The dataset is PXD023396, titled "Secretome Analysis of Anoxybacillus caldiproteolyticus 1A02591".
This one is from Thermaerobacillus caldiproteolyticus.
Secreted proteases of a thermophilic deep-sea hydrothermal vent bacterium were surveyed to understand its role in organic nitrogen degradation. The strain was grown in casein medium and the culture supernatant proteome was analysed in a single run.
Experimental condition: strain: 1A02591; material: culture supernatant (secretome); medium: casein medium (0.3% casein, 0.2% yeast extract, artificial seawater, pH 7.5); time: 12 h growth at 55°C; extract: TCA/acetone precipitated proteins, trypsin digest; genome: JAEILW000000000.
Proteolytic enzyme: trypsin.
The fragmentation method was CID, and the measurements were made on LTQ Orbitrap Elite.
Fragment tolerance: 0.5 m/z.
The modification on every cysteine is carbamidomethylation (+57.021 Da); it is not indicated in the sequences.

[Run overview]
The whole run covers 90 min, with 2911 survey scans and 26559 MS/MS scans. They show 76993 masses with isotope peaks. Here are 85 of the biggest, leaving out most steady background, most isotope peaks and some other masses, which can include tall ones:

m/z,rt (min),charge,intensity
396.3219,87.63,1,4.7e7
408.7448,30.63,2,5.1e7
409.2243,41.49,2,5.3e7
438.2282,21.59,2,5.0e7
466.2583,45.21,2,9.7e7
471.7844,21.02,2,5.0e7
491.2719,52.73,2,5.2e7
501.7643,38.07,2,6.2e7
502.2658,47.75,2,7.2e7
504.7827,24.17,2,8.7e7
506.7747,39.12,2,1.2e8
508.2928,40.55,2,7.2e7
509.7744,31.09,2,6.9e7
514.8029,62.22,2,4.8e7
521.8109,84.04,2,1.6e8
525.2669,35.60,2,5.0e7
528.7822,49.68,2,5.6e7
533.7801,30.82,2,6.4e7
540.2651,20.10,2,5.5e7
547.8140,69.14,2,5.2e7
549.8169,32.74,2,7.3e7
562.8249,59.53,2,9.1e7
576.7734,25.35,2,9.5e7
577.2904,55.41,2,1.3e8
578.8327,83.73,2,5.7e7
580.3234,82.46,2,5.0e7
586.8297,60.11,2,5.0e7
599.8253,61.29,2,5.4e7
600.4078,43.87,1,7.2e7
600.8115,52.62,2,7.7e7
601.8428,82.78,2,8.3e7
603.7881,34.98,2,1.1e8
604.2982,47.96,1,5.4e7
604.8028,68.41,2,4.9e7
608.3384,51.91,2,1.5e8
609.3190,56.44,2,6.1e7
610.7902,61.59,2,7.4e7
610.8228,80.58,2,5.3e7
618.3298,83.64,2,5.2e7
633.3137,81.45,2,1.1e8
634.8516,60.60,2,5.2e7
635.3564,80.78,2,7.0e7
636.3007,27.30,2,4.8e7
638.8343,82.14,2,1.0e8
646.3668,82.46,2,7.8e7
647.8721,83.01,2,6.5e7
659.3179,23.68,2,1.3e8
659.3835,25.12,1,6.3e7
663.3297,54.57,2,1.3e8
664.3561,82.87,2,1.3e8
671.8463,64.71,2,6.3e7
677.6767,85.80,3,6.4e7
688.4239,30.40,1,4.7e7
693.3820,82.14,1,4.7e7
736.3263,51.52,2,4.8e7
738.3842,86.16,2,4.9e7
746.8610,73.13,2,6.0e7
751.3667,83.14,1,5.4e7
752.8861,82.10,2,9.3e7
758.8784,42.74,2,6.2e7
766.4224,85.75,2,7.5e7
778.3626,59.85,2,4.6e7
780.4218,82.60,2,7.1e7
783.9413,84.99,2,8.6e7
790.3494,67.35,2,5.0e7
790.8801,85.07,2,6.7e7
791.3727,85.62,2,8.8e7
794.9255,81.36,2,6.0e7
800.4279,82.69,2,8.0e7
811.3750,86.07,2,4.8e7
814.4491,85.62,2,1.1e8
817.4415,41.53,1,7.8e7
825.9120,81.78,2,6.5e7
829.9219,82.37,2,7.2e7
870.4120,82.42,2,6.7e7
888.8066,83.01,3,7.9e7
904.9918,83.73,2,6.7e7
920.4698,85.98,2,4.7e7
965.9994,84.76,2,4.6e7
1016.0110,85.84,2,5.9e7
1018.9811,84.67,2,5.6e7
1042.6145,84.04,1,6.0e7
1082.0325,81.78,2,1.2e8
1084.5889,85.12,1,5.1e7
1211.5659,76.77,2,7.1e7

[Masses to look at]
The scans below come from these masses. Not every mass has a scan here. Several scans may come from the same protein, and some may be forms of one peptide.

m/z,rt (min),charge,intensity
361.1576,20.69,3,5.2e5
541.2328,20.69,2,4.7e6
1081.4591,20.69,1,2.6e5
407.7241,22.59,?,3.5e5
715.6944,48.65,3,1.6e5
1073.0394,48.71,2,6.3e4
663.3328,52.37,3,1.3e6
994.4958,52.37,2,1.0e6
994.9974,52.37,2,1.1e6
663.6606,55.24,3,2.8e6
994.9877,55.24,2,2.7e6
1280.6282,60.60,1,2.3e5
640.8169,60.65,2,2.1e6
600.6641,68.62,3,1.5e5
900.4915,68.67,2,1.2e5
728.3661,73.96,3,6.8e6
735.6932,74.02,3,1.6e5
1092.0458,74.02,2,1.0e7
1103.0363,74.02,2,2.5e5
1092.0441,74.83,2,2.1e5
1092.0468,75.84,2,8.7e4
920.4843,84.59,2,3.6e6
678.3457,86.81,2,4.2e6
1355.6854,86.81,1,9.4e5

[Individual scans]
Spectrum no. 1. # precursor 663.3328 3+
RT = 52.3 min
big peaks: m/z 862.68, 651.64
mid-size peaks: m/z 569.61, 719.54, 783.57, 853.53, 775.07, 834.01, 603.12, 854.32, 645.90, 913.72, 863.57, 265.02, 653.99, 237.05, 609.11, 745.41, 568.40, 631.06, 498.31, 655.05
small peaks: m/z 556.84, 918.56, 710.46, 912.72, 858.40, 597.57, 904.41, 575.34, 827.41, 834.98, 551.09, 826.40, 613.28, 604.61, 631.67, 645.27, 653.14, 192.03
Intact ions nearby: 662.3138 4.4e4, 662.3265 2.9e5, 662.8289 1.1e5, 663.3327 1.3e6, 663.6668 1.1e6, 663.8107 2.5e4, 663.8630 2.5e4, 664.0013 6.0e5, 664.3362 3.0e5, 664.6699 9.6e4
Peak annotations:
745.41 y7
858.40 y8
498.31 y9++
719.54 y14++
783.57 y15++
834.01 y16++
862.68 y17++
265.02 b2
551.09 b5
853.53 y17-H2O++
603.12 y18-H2O+++
237.05 a2
569.61 y17-H2O+++ or y17-NH3+++
Assignment: YTGTQDNGGVHINSGIINK (confident)

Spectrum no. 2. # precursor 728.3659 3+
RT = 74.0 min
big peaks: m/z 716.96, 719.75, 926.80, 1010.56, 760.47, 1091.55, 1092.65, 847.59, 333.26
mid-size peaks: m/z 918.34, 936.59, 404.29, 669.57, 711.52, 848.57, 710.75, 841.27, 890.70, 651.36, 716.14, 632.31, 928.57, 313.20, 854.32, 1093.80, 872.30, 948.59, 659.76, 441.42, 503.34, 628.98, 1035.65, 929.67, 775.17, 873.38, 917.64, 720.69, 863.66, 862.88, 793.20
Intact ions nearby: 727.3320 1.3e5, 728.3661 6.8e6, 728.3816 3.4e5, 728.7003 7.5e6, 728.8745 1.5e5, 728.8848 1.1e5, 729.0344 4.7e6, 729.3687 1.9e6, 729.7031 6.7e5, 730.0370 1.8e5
Peak annotations:
333.26 y3
404.29 y4
503.34 y5
632.31 y6
760.47 y7
847.59 y8
948.59 y9
1035.65 y10
793.20 y15++
872.30 y17++
313.20 b4
441.42 b5
928.57 b10
1091.55 b11
841.27 b17++
890.70 b18++
848.57 y8 M+1
929.67 b10 M+1
Assignment: AAAVQSATDLYGSTSQEVASVK (confident)

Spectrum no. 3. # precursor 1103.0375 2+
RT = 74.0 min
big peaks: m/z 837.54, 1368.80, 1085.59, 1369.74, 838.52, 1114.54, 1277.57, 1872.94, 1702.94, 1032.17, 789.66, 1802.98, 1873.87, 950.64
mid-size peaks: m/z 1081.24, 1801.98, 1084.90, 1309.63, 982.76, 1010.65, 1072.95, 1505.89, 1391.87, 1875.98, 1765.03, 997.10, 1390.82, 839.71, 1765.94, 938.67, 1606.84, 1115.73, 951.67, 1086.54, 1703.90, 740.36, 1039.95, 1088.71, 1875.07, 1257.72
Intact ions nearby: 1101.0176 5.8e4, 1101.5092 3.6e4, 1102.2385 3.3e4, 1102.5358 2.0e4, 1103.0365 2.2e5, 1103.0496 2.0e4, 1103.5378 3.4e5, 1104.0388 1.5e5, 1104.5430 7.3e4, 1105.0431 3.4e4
Peak annotations:
1368.80 y13
1505.89 y14
1606.84 y15
1765.03 y17
1032.17 y20++
837.54 b9
950.64 b10
1257.72 b13
1702.94 b17
1801.98 b18
1872.94 b19
1875.98 y18-NH3
838.52 b9 M+1
951.67 b10 M+1
1369.74 y13 M+1
1703.90 b17 M+1
1765.94 y17 M+1
1802.98 b18 M+1
1873.87 b19 M+1
Assignment: AAAVQSATDLYGSTSQEVASVK and a sodium ion in place of a proton (+21.982 Da), position not fixed by the fragments (probable)

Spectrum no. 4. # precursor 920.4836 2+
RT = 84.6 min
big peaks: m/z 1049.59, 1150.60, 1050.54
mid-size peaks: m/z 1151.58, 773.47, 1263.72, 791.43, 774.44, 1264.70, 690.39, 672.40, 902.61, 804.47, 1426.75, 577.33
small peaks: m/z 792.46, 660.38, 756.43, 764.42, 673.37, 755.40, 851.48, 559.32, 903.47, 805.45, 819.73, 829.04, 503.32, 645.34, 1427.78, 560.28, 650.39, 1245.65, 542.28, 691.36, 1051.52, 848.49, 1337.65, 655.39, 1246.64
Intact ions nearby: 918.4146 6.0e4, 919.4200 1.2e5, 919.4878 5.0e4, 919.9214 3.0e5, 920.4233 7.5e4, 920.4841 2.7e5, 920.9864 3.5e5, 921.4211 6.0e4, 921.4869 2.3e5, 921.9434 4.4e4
Peak annotations:
503.32 y4
650.39 y5
764.42 y6
851.48 y7
1049.59 y9
1150.60 y10
1263.72 y11
1426.75 y12
577.33 b5
690.39 b6
791.43 b7
1337.65 b12
1245.65 y11-H2O
559.32 b5-H2O
672.40 b6-H2O
773.47 b7-H2O
691.36 b6 M+1
792.46 b7 M+1
1050.54 y9 M+1
1151.58 y10 M+1
1264.70 y11 M+1
1427.78 y12 M+1
Assignment: ALTQYLTPTSNFSQLR (confident)

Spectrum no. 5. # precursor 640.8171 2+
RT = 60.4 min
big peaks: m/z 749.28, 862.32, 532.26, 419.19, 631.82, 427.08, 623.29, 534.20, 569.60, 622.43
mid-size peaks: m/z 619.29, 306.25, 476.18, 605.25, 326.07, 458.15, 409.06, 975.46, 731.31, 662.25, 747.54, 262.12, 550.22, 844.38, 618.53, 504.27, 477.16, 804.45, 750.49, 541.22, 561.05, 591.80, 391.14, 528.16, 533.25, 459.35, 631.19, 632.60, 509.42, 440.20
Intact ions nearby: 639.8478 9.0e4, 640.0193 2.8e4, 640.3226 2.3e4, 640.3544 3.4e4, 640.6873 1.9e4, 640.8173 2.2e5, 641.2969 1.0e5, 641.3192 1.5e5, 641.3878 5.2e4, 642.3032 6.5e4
Peak annotations:
477.16 y4
534.20 y5
662.25 y6
749.28 y7
862.32 y8
975.46 y9
569.60 y10++
605.25 y11++
306.25 b3
419.19 b4
532.26 b5
619.29 b6
804.45 b8
550.22 b11++
731.31 y7-H2O
391.14 a4
504.27 a5
844.38 b9-NH3 or y8-H2O
631.82 precursor-H2O++
533.25 b5 M+1
Assignment: AAYLISQGGTHY (confident)

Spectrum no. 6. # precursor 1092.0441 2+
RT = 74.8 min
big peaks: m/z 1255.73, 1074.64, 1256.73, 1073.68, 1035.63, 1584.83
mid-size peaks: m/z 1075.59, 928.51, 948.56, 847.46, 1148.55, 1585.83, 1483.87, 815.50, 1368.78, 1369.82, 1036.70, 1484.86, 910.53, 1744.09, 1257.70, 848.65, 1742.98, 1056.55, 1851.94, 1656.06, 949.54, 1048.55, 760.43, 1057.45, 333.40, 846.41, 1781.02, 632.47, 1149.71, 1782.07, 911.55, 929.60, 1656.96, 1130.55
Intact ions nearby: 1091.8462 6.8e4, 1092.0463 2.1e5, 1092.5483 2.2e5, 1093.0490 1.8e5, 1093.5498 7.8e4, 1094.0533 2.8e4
The same neutral mass as scan 2, in a different charge state. Recurring here: scan 2's b10, y3, y6, y7, y8, y9 and y10.
Peak annotations:
333.40 y3
632.47 y6
760.43 y7
847.46 y8
948.56 y9
1035.63 y10
1255.73 y12
1368.78 y13
1483.87 y14
1584.83 y15
1656.06 y16
1742.98 y17
1056.55 y21++
815.50 b9
928.51 b10
1148.55 b12
910.53 b10-H2O
1073.68 b11-H2O
1130.55 b12-H2O
1074.64 b11-NH3 or y11-H2O
848.65 y8 M+1
929.60 b10 M+1
949.54 y9 M+1
1036.70 y10 M+1
1149.71 b12 M+1
1256.73 y12 M+1
1369.82 y13 M+1
1484.86 y14 M+1
1585.83 y15 M+1
1656.96 y16 M+1
1744.09 y17 M+1
Assignment: AAAVQSATDLYGSTSQEVASVK (confident)

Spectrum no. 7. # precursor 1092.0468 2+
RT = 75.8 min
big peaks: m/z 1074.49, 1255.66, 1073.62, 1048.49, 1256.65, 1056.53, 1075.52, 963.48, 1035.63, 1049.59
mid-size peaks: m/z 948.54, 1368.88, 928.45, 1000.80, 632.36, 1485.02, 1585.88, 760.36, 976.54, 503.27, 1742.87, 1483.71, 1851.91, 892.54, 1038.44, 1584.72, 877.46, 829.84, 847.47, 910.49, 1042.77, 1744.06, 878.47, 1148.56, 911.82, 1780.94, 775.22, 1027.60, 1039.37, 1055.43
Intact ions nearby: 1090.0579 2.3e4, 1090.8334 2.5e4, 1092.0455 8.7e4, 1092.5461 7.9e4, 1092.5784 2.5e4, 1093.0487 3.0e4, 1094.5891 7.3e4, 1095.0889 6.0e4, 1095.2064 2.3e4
The same neutral mass as scan 2, at another charge, but 2 min later. Recurring here: scan 2's b10, y5, y6, y7, y8, y9 and y10.
Peak annotations:
503.27 y5
632.36 y6
760.36 y7
847.47 y8
948.54 y9
1035.63 y10
1255.66 y12
1368.88 y13
1483.71 y14
1584.72 y15
1742.87 y17
1056.53 y21++
928.45 b10
1148.56 b12
976.54 y19-H2O++
910.49 b10-H2O
1073.62 b11-H2O
1074.49 b11-NH3
1075.52 b11-NH3 M+1
1256.65 y12 M+1
1585.88 y15 M+1
1744.06 y17 M+1
Assignment: AAAVQSATDLYGSTSQEVASVK (confident)

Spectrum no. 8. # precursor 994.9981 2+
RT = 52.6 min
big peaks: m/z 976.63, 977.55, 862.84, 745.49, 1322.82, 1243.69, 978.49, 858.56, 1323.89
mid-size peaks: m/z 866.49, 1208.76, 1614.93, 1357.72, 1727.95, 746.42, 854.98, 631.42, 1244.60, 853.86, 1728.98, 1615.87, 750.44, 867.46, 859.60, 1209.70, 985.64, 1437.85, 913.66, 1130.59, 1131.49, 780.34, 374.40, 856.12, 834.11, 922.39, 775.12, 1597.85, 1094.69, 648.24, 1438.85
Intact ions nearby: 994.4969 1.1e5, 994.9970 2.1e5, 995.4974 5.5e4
Peak annotations:
374.40 y3
631.42 y6
745.49 y7
858.56 y8
1094.69 y10
1208.76 y12
1322.82 y13
1437.85 y14
834.11 y16++
862.84 y17++
780.34 b7
1130.59 b11
1243.69 b12
1357.72 b13
1614.93 b16
1727.95 b17
648.24 b6-H2O
1597.85 b16-NH3
866.49 a9
985.64 precursor-H2O++
746.42 y7 M+1
859.60 y8 M+1
1209.70 y12 M+1
1244.60 b12 M+1
1323.89 y13 M+1
1438.85 y14 M+1
1615.87 b16 M+1
1728.98 b17 M+1
Assignment: YTGTQDNGGVHINSGIINK with an M+1 precursor (confident)

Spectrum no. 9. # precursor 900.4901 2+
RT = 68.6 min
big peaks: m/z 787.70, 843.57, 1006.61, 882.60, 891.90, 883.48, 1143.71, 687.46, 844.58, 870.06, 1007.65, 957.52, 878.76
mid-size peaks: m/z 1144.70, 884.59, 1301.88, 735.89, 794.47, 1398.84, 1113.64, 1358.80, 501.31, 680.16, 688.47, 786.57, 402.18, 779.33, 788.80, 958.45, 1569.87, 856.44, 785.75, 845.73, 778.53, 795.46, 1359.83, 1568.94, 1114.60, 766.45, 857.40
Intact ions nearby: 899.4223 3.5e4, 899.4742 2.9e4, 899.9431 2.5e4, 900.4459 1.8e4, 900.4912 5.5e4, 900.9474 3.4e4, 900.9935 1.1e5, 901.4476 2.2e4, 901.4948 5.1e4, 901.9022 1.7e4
Peak annotations:
402.18 y4
501.31 y5
687.46 y7
786.57 y8
843.57 y9
1006.61 y10
1143.71 y11
1301.88 y13
1358.80 y14
680.16 y14++
787.70 y16++
794.47 b8
957.52 b9
1113.64 b11
1398.84 b14
1568.94 b16
778.53 y16-H2O++
766.45 a8
891.90 precursor-H2O++
688.47 y7 M+1
795.46 b8 M+1
844.58 y9 M+1
958.45 b9 M+1
1007.65 y10 M+1
1114.60 b11 M+1
1144.70 y11 M+1
1359.83 y14 M+1
1569.87 b16 M+1
Assignment: LISQGGTHYGVSVVGIGR (confident)

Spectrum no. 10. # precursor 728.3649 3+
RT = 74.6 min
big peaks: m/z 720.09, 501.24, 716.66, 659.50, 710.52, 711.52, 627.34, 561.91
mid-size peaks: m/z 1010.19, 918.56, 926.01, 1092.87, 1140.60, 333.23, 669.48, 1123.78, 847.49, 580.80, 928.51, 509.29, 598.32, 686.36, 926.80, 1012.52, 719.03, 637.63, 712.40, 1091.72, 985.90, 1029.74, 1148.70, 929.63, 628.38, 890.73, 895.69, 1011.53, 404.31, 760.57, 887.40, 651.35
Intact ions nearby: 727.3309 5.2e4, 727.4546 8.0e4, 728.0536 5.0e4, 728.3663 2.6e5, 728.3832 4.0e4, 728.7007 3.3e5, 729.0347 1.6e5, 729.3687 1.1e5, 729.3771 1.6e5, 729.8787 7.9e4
Same neutral mass as scan 6, at another charge and at about the same time. The peaks in common include scan 6's b10, b12, y3, y7 and y8.
Peak annotations:
333.23 y3
404.31 y4
760.57 y7
847.49 y8
985.90 y19++
928.51 b10
1091.72 b11
1148.70 b12
890.73 b18++
926.01 b19++
1010.19 b21-H2O++
929.63 b10 M+1
Assignment: AAAVQSATDLYGSTSQEVASVK (probable)

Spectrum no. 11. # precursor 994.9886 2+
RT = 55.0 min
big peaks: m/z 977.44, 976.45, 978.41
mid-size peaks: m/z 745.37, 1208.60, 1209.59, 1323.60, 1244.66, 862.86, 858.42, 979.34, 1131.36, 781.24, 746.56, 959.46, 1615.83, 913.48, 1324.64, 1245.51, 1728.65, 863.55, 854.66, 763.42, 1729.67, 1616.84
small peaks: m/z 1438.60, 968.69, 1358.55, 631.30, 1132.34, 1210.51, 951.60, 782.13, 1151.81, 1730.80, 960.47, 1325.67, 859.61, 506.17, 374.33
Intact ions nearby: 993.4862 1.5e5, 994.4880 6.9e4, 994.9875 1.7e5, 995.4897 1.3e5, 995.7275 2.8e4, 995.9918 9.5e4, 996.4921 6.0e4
Compared with scan 1, this peptide measures about 0.99 Da heavier. The peaks in common include that scan's y7, y8 and y17++.
Peak annotations:
374.33 y3
631.30 y6
745.37 y7
858.42 y8
1208.60 y12
1323.60 y13
1438.60 y14
862.86 y17++
913.48 y18++
781.24 b7
1131.36 b11
1244.66 b12
1358.55 b13
1615.83 b16
1728.65 b17
976.45 b10-H2O
977.44 y9-H2O or b10-NH3
746.56 y7 M+1
782.13 b7 M+1
859.61 y8 M+1
1132.34 b11 M+1
1209.59 y12 M+1
1245.51 b12 M+1
1324.64 y13 M+1
1616.84 b16 M+1
1729.67 b17 M+1
Assignment: YTGTQDN[Deamidated]GGVHINSGIINK (confident)

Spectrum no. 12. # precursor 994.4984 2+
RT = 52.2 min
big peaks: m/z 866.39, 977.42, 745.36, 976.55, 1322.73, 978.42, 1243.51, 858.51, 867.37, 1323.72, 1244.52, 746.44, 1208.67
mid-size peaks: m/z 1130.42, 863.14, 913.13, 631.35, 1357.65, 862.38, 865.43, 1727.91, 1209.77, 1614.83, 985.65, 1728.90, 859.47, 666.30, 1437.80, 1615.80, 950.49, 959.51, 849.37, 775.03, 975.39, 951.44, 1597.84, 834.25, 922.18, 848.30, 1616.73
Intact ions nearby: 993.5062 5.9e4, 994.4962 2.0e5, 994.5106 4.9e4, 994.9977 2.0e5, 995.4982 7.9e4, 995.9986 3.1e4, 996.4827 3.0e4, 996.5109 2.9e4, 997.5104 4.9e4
Same neutral mass as scan 1, in a different charge state and at about the same time. The peaks in common include scan 1's y7, y8, y16++ and y17++.
Peak annotations:
631.35 y6
745.36 y7
858.51 y8
1208.67 y12
1322.73 y13
1437.80 y14
834.25 y16++
862.38 y17++
913.13 y18++
666.30 b6
1130.42 b11
1243.51 b12
1357.65 b13
1614.83 b16
1727.91 b17
975.39 b10-H2O
866.39 a9
985.65 precursor-H2O++
746.44 y7 M+1
859.47 y8 M+1
1209.77 y12 M+1
1244.52 b12 M+1
1323.72 y13 M+1
1615.80 b16 M+1
1728.90 b17 M+1
Assignment: YTGTQDNGGVHINSGIINK (confident)

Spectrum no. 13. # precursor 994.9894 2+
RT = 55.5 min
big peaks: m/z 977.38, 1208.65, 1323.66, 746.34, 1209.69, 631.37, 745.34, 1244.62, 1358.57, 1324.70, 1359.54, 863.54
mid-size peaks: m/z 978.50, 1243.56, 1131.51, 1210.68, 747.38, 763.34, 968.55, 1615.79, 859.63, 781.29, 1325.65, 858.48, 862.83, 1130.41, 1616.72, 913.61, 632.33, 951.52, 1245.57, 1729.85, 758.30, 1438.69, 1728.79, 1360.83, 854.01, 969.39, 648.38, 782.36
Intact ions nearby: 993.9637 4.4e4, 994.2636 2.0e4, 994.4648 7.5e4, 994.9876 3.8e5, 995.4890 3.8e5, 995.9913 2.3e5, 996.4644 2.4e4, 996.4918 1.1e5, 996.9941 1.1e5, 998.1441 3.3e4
The same precursor as scan 11 and at about the same time. Shared peaks include that scan's y6, y7, y8, y12, y13, y14, y17++ and y18++.
Peak annotations:
631.37 y6
745.34 y7
858.48 y8
1208.65 y12
1323.66 y13
1438.69 y14
862.83 y17++
913.61 y18++
781.29 b7
1131.51 b11
1244.62 b12
1358.57 b13
1615.79 b16
1728.79 b17
854.01 y17-H2O++
648.38 b6-H2O
763.34 b7-H2O
977.38 b10-NH3
632.33 y6 M+1
1209.69 y12 M+1
1245.57 b12 M+1
1324.70 y13 M+1
1359.54 b13 M+1
1616.72 b16 M+1
1729.85 b17 M+1
Assignment: YTGTQDN[Deamidated]GGVHINSGIINK (probable)

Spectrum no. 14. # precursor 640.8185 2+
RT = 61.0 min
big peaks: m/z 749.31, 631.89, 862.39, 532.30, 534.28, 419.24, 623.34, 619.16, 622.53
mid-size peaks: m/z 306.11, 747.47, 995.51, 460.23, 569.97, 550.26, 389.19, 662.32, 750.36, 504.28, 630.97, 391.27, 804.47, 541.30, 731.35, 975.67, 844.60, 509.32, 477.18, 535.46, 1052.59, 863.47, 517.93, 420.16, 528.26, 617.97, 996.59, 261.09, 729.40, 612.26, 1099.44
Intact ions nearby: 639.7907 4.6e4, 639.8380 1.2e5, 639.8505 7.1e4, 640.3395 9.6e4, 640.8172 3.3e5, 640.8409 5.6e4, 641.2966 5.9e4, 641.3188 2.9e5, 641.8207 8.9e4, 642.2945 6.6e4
Same precursor as scan 5. The peaks in common include scan 5's b8, b11++, y4, y5, y6, y7, y8 and y10++.
Peak annotations:
420.16 y3
477.18 y4
534.28 y5
662.32 y6
749.31 y7
862.39 y8
569.97 y10++
306.11 b3
419.24 b4
532.30 b5
747.47 b7
804.47 b8
1099.44 b11
550.26 b11++
460.23 y4-NH3
731.35 y7-H2O
729.40 b7-H2O
391.27 a4
504.28 a5
631.89 precursor-H2O++
535.46 y5 M+1
750.36 y7 M+1
863.47 y8 M+1
Assignment: AAYLISQGGTHY (confident)

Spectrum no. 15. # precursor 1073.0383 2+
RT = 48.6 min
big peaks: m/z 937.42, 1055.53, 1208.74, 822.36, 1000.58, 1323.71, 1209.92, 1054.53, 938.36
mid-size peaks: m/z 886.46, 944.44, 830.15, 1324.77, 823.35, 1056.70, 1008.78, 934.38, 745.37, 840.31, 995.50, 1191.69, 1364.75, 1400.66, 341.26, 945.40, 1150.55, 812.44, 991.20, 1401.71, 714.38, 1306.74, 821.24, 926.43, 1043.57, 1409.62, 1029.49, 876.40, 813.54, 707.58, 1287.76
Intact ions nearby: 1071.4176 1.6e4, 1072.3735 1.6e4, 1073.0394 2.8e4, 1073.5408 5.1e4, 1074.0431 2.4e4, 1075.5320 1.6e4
Relative to scan 13, the neutral mass is about 156.10 Da heavier. Shared peaks include scan 13's y7, y12 and y13. Moved by the same mass: that scan's b7 to 937.42 (b8 here), b11 to 1287.76 (b12 here), b12 to 1400.66 (b13 here).
Peak annotations:
745.37 y7
995.50 y9
1208.74 y12
1323.71 y13
707.58 b6
822.36 b7
937.42 b8
1150.55 b11
1287.76 b12
1400.66 b13
886.46 b17++
1191.69 y12-NH3
1306.74 y13-NH3
823.35 b7 M+1
938.36 b8 M+1
1209.92 y12 M+1
1324.77 y13 M+1
1401.71 b13 M+1
Assignment: RYTGTQDN[Deamidated]GGVHINSGIINK (probable)

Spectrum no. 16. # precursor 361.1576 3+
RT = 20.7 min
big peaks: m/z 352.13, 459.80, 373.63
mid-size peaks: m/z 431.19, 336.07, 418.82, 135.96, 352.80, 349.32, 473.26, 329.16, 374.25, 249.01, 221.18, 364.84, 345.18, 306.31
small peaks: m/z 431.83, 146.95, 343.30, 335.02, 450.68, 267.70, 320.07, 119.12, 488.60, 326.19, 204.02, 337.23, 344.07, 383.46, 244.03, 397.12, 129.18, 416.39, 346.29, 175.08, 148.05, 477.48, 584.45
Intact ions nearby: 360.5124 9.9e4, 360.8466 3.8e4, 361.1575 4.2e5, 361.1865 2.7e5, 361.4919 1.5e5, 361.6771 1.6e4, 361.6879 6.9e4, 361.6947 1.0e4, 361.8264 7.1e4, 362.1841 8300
Peak annotations:
146.95 y1
397.12 y3
267.70 y4++
373.63 y6++
431.19 y7++
459.80 y8++
221.18 b2
336.07 b3
135.96 immonium Y
Assignment: YGDPDHYSK (confident)

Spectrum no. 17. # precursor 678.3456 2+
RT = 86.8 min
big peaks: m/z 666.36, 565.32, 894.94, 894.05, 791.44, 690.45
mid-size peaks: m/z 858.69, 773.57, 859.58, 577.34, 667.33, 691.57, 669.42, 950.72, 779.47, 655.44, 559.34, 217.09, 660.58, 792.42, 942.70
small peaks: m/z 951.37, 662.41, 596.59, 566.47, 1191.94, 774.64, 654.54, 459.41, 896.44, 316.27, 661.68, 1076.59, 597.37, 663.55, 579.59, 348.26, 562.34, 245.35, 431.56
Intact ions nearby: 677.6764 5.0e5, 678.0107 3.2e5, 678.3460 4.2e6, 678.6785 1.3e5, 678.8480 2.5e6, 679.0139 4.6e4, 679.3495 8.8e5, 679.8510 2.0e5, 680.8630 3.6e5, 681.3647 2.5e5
Against scan 4, the neutral mass is about 484.28 Da lighter. The peaks in common include that scan's b5, b6 and b7. Moved by the same mass: that scan's y9 to 565.32 (y5 here), y10 to 666.36 (y6 here), y11 to 779.47 (y7 here).
Peak annotations:
565.32 y5
666.36 y6
779.47 y7
577.34 b5
690.45 b6
791.44 b7
1076.59 b10
559.34 b5-H2O
773.57 b7-H2O
662.41 a6
669.42 precursor-H2O++
566.47 y5 M+1
667.33 y6 M+1
691.57 b6 M+1
774.64 b7-H2O M+1
792.42 b7 M+1
Assignment: ALTQYLTPTSNF (probable)

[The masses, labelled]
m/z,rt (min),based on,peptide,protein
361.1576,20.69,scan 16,YGDPDHYSK,Neutral metalloproteinase (A0A7V9Z4I5)
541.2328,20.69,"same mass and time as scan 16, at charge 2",YGDPDHYSK,Neutral metalloproteinase (A0A7V9Z4I5)
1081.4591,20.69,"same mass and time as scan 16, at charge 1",YGDPDHYSK,Neutral metalloproteinase (A0A7V9Z4I5)
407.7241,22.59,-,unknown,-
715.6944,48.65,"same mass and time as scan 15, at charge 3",RYTGTQDN[Deamidated]GGVHINSGIINK,Neutral metalloproteinase (A0A7V9Z4I5)
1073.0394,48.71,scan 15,RYTGTQDN[Deamidated]GGVHINSGIINK,Neutral metalloproteinase (A0A7V9Z4I5)
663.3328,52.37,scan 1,YTGTQDNGGVHINSGIINK,Neutral metalloproteinase (A0A7V9Z4I5)
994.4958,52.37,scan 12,YTGTQDNGGVHINSGIINK,Neutral metalloproteinase (A0A7V9Z4I5)
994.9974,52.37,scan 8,YTGTQDNGGVHINSGIINK with an M+1 precursor,Neutral metalloproteinase (A0A7V9Z4I5)
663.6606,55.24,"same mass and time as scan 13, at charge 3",YTGTQDN[Deamidated]GGVHINSGIINK,Neutral metalloproteinase (A0A7V9Z4I5)
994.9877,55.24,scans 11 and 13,YTGTQDN[Deamidated]GGVHINSGIINK,Neutral metalloproteinase (A0A7V9Z4I5)
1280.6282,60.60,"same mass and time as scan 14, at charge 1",AAYLISQGGTHY,Neutral metalloproteinase (A0A7V9Z4I5)
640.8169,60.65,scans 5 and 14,AAYLISQGGTHY,Neutral metalloproteinase (A0A7V9Z4I5)
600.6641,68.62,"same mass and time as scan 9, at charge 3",LISQGGTHYGVSVVGIGR,Neutral metalloproteinase (A0A7V9Z4I5)
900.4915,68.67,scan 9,LISQGGTHYGVSVVGIGR,Neutral metalloproteinase (A0A7V9Z4I5)
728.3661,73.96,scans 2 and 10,AAAVQSATDLYGSTSQEVASVK,Neutral metalloproteinase (A0A7V9Z4I5)
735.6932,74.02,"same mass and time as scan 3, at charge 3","AAAVQSATDLYGSTSQEVASVK and a sodium ion in place of a proton (+21.982 Da), position not fixed by the fragments",Neutral metalloproteinase (A0A7V9Z4I5)
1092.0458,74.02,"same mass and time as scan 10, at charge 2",AAAVQSATDLYGSTSQEVASVK,Neutral metalloproteinase (A0A7V9Z4I5)
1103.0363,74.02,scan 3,AAAVQSATDLYGSTSQEVASVK + a sodium ion in place of a proton (+21.982 Da) (site open),Neutral metalloproteinase (A0A7V9Z4I5)
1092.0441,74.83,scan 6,AAAVQSATDLYGSTSQEVASVK,Neutral metalloproteinase (A0A7V9Z4I5)
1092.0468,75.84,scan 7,AAAVQSATDLYGSTSQEVASVK,Neutral metalloproteinase (A0A7V9Z4I5)
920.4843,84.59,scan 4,ALTQYLTPTSNFSQLR,Neutral metalloproteinase (A0A7V9Z4I5)
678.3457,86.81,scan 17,ALTQYLTPTSNF,Neutral metalloproteinase (A0A7V9Z4I5)
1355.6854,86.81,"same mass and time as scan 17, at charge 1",ALTQYLTPTSNF,Neutral metalloproteinase (A0A7V9Z4I5)

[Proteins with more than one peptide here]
- Scans 1, 2, 3, 4, 5, 6, 7, 8, 9, 10, 11, 12, 13, 14, 15, 16 and 17: 8 peptides of Neutral metalloproteinase (HNR31_000623, A0A7V9Z4I5, Thermaerobacillus caldiproteolyticus). These scans cover residues 445-494 and 504-541 of its 550 residues.